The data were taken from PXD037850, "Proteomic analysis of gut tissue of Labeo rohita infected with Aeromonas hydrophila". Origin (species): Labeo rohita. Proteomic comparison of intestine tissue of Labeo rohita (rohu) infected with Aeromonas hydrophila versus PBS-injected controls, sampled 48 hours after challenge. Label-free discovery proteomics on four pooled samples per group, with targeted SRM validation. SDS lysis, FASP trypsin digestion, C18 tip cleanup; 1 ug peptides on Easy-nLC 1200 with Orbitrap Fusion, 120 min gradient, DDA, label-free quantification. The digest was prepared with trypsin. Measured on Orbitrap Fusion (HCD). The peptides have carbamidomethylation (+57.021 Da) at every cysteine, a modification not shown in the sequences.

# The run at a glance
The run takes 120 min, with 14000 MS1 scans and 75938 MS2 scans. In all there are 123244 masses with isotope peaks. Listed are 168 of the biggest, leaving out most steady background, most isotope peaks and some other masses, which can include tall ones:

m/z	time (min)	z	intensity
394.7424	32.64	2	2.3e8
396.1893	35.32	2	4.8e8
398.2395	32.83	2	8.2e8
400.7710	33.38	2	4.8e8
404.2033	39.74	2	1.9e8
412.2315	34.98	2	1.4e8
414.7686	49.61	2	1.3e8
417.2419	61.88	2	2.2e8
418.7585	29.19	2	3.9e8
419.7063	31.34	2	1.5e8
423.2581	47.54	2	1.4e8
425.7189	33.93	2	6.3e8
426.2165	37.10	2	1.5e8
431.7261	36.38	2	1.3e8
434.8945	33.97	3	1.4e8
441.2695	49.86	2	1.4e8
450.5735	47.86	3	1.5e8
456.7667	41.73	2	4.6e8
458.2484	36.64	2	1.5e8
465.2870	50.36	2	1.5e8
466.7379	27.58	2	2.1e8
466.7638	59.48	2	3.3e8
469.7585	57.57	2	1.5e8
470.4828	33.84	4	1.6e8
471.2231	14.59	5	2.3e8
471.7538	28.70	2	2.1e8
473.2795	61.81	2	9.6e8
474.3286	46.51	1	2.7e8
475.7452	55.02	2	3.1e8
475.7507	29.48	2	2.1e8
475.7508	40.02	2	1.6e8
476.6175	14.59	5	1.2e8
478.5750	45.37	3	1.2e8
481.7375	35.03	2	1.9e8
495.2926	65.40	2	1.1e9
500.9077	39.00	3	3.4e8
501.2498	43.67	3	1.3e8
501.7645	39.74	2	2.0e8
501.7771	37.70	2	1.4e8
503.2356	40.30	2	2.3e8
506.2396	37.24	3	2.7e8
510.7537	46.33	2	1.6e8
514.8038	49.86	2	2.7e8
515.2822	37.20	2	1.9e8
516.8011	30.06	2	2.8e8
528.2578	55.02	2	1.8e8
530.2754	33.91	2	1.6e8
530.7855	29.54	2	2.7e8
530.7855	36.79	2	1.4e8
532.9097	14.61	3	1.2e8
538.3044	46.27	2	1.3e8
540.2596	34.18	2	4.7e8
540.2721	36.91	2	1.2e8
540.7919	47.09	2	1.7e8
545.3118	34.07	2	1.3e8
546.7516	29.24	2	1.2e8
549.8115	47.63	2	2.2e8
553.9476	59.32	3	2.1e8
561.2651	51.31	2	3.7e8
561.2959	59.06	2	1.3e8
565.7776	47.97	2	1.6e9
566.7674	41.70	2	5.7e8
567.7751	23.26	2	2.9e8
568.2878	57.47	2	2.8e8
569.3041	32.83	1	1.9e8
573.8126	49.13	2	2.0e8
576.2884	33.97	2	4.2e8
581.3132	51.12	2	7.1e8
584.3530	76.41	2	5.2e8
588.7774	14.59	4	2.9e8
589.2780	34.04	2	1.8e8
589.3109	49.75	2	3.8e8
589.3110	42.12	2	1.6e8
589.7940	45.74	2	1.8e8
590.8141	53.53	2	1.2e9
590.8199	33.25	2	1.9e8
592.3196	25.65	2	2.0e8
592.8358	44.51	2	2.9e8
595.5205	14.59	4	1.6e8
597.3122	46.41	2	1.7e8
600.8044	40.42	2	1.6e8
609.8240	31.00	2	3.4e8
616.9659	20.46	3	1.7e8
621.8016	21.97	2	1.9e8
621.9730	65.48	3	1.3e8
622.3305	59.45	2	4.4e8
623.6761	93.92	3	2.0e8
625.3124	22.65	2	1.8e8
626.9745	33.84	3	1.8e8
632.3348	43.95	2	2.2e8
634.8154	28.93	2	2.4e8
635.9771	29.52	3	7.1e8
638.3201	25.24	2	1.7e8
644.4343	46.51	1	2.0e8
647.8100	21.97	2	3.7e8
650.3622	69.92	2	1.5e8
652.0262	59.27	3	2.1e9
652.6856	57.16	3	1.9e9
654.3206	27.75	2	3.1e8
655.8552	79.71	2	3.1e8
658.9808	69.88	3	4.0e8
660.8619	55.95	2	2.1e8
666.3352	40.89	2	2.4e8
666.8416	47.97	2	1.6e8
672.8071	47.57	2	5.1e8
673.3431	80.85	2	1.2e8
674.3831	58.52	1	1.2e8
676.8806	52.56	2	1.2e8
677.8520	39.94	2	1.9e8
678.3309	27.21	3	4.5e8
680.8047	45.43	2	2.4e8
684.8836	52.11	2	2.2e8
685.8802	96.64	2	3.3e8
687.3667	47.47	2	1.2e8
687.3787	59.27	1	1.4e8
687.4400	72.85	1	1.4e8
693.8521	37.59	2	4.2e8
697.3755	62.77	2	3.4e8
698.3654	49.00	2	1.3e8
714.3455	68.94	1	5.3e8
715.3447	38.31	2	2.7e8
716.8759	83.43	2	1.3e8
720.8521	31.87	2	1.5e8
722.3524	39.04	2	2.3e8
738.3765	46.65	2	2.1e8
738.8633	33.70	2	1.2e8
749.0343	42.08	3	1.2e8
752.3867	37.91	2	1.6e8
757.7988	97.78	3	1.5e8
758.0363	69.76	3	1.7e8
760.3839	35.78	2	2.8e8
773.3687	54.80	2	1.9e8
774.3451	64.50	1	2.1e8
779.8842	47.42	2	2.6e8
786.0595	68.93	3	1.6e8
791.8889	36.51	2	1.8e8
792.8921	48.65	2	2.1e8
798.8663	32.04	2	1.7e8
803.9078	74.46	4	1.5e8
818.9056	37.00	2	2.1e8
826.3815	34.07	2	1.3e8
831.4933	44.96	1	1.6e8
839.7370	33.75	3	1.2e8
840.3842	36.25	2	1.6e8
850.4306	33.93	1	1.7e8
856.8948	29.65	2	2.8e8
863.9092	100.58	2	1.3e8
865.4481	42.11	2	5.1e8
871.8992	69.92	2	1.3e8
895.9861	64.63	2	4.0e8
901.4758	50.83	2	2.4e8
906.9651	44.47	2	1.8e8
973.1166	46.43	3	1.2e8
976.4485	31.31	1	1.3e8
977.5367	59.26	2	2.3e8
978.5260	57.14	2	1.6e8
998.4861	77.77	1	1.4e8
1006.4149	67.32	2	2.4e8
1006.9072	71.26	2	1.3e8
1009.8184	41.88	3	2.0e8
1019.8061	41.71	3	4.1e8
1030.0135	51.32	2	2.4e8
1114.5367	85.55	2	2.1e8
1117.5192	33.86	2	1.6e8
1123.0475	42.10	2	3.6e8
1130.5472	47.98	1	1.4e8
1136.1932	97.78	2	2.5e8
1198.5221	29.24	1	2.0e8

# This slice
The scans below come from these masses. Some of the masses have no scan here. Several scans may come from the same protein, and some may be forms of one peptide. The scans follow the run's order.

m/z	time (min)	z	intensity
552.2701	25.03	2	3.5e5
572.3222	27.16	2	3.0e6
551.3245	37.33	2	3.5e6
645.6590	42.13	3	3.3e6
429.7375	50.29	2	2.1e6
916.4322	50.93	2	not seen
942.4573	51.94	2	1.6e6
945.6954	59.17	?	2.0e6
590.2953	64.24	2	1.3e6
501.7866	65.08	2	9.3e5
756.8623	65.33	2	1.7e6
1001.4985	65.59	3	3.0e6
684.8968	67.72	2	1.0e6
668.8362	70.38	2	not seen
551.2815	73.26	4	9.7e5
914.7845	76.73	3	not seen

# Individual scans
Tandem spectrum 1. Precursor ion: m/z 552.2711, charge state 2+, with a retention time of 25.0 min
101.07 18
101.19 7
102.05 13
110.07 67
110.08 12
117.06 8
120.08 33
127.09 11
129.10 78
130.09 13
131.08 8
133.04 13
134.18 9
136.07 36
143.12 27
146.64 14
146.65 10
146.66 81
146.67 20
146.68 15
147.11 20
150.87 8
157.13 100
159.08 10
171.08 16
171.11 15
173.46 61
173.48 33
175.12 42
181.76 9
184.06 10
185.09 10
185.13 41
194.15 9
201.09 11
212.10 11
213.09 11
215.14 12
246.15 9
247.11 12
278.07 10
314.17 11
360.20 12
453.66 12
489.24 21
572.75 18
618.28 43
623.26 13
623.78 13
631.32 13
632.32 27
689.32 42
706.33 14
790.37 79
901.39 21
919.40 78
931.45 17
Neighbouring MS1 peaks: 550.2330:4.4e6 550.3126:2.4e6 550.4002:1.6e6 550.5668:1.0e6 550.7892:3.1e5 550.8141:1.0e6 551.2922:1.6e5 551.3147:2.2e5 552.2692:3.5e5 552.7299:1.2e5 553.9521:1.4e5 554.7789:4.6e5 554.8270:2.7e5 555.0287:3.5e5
Rank 1: ALETAEENAR
ID confidence: confident, 99%
Also possible: none in contention
Labelled peaks:
ion	m/z
y1	175.12
y2	246.15
y3	360.20
y4	489.24
y5	618.28
y6	689.32
y7	790.37
y8	919.40
b2	185.13
b3	314.17
y8-H2O	901.39
a2	157.13
immonium E	102.05

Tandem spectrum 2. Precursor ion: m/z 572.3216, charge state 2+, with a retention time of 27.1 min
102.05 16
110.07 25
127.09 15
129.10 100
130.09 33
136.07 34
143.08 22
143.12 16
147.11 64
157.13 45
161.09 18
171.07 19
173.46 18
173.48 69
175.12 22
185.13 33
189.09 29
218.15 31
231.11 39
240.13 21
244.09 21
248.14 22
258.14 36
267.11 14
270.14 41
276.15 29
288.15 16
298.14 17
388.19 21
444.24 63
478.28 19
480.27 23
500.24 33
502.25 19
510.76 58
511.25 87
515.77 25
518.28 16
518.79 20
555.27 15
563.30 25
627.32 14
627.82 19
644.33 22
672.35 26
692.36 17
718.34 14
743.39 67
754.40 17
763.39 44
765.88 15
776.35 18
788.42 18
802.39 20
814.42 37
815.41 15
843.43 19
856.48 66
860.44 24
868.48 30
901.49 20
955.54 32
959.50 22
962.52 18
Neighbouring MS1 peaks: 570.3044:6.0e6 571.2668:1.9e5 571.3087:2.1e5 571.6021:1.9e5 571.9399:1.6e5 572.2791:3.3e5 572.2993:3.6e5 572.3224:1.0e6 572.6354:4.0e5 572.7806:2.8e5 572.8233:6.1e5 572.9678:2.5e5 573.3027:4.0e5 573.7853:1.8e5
Rank 1: STVIVRPDEK
ID confidence: confident, 99%
Also possible: none in contention
Labelled peaks:
ion	m/z
y1	147.11
y2	276.15
y5	644.33
y6	743.39
y7	856.48
y8	955.54
y8++	478.28
b2	189.09
b3	288.15
b8	868.48
y1-H2O	129.10
y1-NH3	130.09
y2-H2O	258.14
b2-H2O	171.07
b3-H2O	270.14
a2	161.09
parent-H2O++	563.30
immonium E	102.05
Probable co-eluting peptide: EKKEESAVAAVEPAEK (3+), giving y4 444.24, y6 672.35, b7 802.39, y8 814.42

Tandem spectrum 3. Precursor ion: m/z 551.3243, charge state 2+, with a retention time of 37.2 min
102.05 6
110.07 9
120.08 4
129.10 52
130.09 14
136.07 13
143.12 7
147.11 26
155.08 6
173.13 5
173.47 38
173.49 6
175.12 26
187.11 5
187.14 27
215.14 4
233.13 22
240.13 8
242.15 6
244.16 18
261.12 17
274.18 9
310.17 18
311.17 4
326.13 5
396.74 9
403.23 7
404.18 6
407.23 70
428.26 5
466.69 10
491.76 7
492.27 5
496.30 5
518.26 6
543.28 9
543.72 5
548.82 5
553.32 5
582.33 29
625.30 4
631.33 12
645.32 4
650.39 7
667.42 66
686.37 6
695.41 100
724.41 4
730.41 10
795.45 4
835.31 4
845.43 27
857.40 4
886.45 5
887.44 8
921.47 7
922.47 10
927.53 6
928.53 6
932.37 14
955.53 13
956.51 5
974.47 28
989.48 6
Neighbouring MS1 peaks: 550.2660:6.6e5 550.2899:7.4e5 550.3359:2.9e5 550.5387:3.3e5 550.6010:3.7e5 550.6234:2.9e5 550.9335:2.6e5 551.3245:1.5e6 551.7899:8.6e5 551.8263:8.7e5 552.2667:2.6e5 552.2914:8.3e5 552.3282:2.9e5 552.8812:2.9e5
Rank 1: ALRSLPGYPK
ID confidence: possible, 45%
Also possible: none in contention
Labelled peaks:
ion	m/z
y1	147.11
y2	244.16
y3	407.23
b4	428.26
b7	695.41
b9	955.53
y1-H2O	129.10
y1-NH3	130.09
a7	667.42
a9	927.53
immonium Y	136.07
a9 13C	928.53

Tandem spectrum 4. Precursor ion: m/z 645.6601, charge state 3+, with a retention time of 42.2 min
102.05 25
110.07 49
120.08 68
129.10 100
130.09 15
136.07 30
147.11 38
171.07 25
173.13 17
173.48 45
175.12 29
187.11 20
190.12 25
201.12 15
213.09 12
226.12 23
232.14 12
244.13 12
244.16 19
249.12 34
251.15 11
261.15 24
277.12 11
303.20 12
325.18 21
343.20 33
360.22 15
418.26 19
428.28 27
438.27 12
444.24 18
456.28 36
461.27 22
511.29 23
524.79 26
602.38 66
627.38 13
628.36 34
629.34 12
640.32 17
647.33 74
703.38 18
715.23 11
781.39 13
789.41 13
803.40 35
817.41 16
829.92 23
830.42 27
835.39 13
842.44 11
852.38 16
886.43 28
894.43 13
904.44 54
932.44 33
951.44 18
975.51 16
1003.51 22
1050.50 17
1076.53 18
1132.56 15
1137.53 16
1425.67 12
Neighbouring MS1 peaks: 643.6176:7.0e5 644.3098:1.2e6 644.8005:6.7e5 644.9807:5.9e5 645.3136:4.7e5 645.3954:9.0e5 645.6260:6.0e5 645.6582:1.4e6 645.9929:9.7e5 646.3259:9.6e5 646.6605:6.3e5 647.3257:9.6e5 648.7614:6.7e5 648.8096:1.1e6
Rank 1: FESRPISSVEYEHLNK
ID confidence: confident, 99%
Also possible: none in contention
Labelled peaks:
ion	m/z
y1	147.11
y2	261.15
y4	511.29
y6	803.40
y7	932.44
y14++	829.92
y15++	894.43
b2	277.12
b7	817.41
b8	904.44
b9	1003.51
b10	1132.56
y1-H2O	129.10
y1-NH3	130.09
y2-NH3	244.13
b8-H2O	886.43
a2	249.12
immonium E	102.05
immonium H	110.07
immonium F	120.08
immonium Y	136.07
y14++ 13C	830.42

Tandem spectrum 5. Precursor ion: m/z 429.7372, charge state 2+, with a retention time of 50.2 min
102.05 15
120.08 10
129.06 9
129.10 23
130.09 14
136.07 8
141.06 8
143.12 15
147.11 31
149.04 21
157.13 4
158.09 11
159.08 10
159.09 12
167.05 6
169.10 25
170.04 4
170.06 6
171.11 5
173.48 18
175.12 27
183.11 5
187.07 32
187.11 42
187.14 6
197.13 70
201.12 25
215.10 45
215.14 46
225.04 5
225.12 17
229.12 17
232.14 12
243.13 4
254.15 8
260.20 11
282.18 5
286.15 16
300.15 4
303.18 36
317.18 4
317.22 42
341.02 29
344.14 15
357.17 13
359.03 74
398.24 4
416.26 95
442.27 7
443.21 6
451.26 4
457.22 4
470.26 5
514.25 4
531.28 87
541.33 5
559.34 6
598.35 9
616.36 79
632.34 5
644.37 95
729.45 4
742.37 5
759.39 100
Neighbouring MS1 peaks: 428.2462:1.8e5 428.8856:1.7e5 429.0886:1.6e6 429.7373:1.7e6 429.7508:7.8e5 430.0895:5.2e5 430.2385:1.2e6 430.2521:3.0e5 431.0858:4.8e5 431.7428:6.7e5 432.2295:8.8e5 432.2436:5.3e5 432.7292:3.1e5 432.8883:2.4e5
Rank 1: VDLDIAGR
ID confidence: confident, 99%
Also possible: none in contention
Labelled peaks:
ion	m/z
y1	175.12
y2	232.14
y3	303.18
y4	416.26
y5	531.28
y6	644.37
y7	759.39
b2	215.10
b4	443.21
y1-NH3	158.09
y3-NH3	286.15
y5-NH3	514.25
y7-NH3	742.37
a2	187.11
internal AG	129.06
internal DL-CO	201.12
internal DL	229.12
internal DIA	300.15
internal DLD	344.14
internal DIAG	357.17
internal DLDI	457.22

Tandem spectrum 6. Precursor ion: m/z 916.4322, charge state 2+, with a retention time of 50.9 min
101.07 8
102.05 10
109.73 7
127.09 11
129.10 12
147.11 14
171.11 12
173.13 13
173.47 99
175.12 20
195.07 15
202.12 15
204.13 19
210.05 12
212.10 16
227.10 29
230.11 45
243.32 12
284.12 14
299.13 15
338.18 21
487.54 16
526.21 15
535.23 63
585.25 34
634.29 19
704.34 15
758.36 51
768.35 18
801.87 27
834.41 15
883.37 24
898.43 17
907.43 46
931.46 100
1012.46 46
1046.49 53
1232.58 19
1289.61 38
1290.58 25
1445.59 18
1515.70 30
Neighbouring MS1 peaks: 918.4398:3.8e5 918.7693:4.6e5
Rank 1: QTSPEGSVDPSLVSEDGK
ID confidence: confident, 99%
Also possible: none in contention
Labelled peaks:
ion	m/z
y1	147.11
y2	204.13
y5	535.23
y8	834.41
y9	931.46
y10	1046.49
y12	1232.58
y13	1289.61
y15	1515.70
y15++	758.36
y16++	801.87
b2	230.11
y1-H2O	129.10
b2-H2O	212.10
b3-H2O	299.13
b5-NH3	526.21
b8-H2O	768.35
b9-H2O	883.37
a1	101.07
a2	202.12
parent-H2O++	907.43
internal PE	227.10
internal PEG	284.12
internal PEGSVD	585.25
immonium E	102.05

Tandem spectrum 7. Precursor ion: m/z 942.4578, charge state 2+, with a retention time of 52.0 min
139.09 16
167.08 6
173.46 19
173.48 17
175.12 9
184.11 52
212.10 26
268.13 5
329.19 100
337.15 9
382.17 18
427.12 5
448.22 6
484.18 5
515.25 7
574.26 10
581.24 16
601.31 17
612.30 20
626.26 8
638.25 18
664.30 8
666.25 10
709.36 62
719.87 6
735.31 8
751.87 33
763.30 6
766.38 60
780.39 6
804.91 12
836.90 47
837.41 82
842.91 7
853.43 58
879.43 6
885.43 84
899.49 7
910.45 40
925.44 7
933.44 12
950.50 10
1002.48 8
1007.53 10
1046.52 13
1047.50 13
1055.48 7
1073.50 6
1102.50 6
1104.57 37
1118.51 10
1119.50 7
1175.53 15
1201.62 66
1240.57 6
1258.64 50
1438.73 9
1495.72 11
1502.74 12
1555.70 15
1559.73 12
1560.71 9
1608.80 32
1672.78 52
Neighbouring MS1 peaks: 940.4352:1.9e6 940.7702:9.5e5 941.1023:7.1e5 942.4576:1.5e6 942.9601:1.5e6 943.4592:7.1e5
Rank 1: none found

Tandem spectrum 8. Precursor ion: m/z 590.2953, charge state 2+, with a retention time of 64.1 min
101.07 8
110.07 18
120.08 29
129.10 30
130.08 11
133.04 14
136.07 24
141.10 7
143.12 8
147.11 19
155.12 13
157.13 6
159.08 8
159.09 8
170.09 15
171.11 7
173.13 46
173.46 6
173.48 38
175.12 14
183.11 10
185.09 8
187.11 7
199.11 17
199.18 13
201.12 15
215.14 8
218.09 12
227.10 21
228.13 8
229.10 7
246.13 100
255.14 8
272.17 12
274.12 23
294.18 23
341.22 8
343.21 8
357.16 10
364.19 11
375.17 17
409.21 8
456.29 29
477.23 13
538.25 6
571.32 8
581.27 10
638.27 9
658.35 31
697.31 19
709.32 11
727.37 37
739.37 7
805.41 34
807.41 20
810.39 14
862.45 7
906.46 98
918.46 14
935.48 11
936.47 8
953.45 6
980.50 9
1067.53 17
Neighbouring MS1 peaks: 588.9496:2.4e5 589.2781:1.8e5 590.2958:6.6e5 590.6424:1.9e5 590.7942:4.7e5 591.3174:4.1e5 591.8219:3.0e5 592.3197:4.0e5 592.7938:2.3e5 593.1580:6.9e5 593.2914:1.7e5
Rank 1: CLTFSDIAPR
ID confidence: confident, 99%
Also possible: none in contention
Labelled peaks:
ion	m/z
y1	175.12
y2	272.17
y3	343.21
y4	456.29
y5	571.32
y6	658.35
y7	805.41
y8	906.46
b2	274.12
b3	375.17
y2-NH3	255.14
b3-H2O	357.16
a1	133.04
a2	246.13
immonium F	120.08
Probable co-eluting peptide: NMQGLVEDFK (2+), giving y1 147.11, y2 294.18, y3 409.21, y4 538.25, y7 807.41, y8 935.48

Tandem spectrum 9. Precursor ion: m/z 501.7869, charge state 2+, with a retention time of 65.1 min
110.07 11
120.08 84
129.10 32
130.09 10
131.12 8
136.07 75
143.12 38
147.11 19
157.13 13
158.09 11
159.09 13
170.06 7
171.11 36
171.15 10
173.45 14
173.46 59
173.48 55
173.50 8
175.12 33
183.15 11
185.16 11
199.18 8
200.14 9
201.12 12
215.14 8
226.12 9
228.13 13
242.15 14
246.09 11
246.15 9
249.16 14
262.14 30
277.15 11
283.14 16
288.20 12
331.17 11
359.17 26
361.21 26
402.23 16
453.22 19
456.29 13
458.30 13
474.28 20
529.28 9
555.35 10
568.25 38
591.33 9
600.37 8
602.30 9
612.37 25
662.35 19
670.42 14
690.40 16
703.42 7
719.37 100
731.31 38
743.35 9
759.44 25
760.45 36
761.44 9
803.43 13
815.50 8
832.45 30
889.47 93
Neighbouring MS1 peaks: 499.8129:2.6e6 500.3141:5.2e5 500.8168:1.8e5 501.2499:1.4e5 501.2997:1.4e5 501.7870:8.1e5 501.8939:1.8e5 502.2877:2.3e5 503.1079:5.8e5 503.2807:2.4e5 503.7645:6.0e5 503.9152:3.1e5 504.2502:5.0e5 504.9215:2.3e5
Rank 1: LGLGGMLVDK
ID confidence: confident, 99%
Also possible: none in contention
Labelled peaks:
ion	m/z
y1	147.11
y2	262.14
y3	361.21
y6	662.35
y7	719.37
y8	832.45
y9	889.47
b2	171.11
b6	529.28
y1-H2O	129.10
y1-NH3	130.09
a2	143.12
internal GLG	228.13
internal GGM	246.09
internal LGGM	359.17

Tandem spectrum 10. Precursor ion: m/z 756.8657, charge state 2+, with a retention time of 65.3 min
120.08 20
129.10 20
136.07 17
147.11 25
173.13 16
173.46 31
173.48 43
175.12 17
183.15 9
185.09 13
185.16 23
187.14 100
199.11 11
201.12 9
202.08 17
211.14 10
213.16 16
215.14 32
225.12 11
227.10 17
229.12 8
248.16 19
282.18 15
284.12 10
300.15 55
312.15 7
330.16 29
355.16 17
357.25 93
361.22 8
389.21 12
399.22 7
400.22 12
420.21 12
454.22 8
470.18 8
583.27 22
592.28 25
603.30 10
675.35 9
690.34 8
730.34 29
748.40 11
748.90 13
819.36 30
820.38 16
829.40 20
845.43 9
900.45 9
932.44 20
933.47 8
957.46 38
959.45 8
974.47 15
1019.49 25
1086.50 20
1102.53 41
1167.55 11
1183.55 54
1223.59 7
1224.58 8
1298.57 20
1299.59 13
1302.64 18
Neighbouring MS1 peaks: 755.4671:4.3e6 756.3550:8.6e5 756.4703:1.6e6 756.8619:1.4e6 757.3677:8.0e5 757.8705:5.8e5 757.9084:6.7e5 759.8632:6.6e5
Rank 1: TLDPEGAVFYGDTK
ID confidence: confident, 99%
Also possible: none in contention
Labelled peaks:
ion	m/z
y1	147.11
y2	248.16
y4	420.21
y5	583.27
y6	730.34
y7	829.40
y8	900.45
y9	957.46
y10	1086.50
y11	1183.55
y11++	592.28
y12	1298.57
b2	215.14
b3	330.16
y1-H2O	129.10
b3-H2O	312.15
a2	187.14
internal PEG	284.12
internal PEGA	355.16
internal PEGAV	454.22
immonium F	120.08
immonium Y	136.07

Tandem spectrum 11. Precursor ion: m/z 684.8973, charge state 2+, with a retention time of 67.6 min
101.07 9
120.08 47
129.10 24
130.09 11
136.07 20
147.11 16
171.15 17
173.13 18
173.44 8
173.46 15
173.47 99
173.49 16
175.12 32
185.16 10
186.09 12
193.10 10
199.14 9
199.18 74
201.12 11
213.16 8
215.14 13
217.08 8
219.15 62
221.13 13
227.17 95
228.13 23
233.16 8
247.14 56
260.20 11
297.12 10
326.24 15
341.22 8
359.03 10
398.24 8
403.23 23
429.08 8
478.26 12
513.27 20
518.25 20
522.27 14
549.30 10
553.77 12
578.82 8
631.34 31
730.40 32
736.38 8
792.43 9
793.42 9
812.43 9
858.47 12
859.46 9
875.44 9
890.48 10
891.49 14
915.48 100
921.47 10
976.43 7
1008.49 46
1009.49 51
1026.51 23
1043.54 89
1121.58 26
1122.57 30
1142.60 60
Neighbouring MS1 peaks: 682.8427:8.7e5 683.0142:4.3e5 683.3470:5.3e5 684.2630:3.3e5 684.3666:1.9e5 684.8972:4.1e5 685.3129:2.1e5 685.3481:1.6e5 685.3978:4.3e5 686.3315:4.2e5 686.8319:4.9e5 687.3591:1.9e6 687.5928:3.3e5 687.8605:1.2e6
Rank 1: ILVQGQVIDLDR
ID confidence: confident, 99%
Also possible: none in contention
Labelled peaks:
ion	m/z
y1	175.12
y3	403.23
y4	518.25
y5	631.34
y6	730.40
y8	915.48
y9	1043.54
y9++	522.27
y10	1142.60
b2	227.17
b3	326.24
y9-NH3	1026.51
y9-H2O++	513.27
a2	199.18
internal LV-CO	185.16
internal QG	186.09
internal LV	213.16
internal VQ	228.13
internal LVQ	341.22
immonium Q	101.07

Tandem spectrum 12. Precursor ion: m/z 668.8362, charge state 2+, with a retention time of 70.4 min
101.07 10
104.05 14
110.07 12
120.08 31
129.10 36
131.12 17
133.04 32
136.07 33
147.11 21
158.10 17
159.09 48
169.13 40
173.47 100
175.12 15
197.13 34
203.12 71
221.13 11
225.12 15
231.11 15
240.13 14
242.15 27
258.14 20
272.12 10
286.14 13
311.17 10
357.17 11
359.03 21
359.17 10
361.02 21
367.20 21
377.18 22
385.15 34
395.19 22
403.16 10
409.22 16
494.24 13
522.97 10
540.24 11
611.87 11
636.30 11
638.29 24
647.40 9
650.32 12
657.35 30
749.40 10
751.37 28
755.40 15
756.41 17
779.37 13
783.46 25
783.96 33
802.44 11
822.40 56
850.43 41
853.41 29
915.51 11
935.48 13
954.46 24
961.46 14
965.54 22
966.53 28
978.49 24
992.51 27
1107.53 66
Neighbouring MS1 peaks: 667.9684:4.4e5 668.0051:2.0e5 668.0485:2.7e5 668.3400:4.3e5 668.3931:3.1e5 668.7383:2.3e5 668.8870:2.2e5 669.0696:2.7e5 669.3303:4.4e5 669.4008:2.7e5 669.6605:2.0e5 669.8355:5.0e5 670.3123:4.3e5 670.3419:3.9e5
Rank 1: TAWQTLNEFAR
ID confidence: probable, 90%
Also possible: none in contention
Labelled peaks:
ion	m/z
y1	175.12
y5	636.30
y7	850.43
y8	978.49
b3	359.17
y8-NH3	961.46
immonium Q	101.07
immonium F	120.08
immonium W	159.09

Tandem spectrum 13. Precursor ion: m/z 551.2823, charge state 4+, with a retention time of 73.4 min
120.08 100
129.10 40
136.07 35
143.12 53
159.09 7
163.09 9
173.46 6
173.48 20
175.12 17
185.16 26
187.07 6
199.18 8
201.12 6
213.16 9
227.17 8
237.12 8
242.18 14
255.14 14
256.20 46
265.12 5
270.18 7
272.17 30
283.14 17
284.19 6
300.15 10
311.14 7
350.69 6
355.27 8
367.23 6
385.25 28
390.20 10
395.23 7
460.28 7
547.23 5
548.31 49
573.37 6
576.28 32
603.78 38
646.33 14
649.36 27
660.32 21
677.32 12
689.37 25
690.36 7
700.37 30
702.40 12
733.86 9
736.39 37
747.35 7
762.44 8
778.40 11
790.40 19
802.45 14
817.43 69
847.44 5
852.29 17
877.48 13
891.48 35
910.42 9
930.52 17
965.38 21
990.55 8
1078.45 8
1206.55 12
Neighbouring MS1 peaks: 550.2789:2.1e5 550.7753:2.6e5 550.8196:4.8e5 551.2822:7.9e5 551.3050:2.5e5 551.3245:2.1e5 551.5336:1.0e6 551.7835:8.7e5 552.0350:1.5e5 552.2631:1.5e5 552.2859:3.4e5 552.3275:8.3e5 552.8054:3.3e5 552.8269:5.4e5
Rank 1: LKLPEHDEEDLFSTYIPR
ID confidence: confident, 99%
Also possible: none in contention
Labelled peaks:
ion	m/z
y1	175.12
y2	272.17
y3	385.25
y4	548.31
y5	649.36
y6	736.39
b2	242.18
b3	355.27
b10	1206.55
b10++	603.78
b11++	660.32
b12++	733.86
y2-NH3	255.14
immonium F	120.08
immonium Y	136.07

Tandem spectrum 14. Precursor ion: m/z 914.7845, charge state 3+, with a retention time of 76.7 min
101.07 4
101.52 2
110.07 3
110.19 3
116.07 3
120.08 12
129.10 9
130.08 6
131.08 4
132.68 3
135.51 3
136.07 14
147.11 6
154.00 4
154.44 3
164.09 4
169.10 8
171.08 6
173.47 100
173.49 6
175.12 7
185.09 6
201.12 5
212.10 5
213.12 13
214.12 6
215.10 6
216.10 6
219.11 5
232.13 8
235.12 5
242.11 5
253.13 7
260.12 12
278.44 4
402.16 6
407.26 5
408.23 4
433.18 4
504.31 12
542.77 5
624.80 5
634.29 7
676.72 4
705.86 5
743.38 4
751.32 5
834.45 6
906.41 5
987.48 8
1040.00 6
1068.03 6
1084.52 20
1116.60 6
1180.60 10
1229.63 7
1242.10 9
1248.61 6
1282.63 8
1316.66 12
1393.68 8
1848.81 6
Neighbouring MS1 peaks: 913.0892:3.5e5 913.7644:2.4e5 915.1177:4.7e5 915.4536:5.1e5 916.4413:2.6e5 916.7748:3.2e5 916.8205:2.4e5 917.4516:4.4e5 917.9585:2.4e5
Rank 1: unassigned

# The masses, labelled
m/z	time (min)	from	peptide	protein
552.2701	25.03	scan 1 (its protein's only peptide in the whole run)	ALETAEENAR	Protein-lysine N-trimethyltransferase SMYD5 (A0ABQ8M1D7) (rests on one peptide)
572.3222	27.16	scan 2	STVIVRPDEK	Amine oxidase (A0A498MBD9)
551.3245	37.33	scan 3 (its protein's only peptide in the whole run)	ALRSLPGYPK (only a guess)	FYVE, RhoGEF and PH domain-containing protein 5 (A0ABQ8MAU3), if the peptide is right (rests on one peptide)
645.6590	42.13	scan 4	FESRPISSVEYEHLNK	Amine oxidase (A0A498MBD9)
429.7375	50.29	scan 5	VDLDIAGR	Amine oxidase (A0A498MBD9)
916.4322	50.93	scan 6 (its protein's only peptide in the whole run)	QTSPEGSVDPSLVSEDGK	Guanine nucleotide exchange factor MSS4 (A0A498P0D0) (rests on one peptide)
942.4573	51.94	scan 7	unknown	-
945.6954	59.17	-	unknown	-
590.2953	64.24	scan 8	CLTFSDIAPR	Amine oxidase (A0A498MBD9)
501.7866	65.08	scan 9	LGLGGMLVDK	Sex hormone-binding globulin (A0ABQ8M6E9)
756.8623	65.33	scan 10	TLDPEGAVFYGDTK	Sex hormone-binding globulin (A0ABQ8M6E9)
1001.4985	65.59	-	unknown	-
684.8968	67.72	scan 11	ILVQGQVIDLDR	Sex hormone-binding globulin (A0ABQ8M6E9)
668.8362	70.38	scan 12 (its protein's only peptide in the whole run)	TAWQTLNEFAR	SEC23-interacting-like protein (A0A498P0P1) (rests on one peptide)
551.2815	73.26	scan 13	LKLPEHDEEDLFSTYIPR	Amine oxidase (A0A498MBD9)
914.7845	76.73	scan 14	unknown	-

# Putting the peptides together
- Scans 2, 4, 5, 8 and 13: 5 peptides of Amine oxidase (ROHU_028460, A0A498MBD9). These scans cover residues 137-152, 180-189, 260-277, 507-514 and 702-711 of its 742 residues.
- Scans 9, 10 and 11: 3 peptides of Sex hormone-binding globulin (H4Q32_016561, A0ABQ8M6E9). These scans cover residues 67-80, 160-169 and 355-366 of its 388 residues.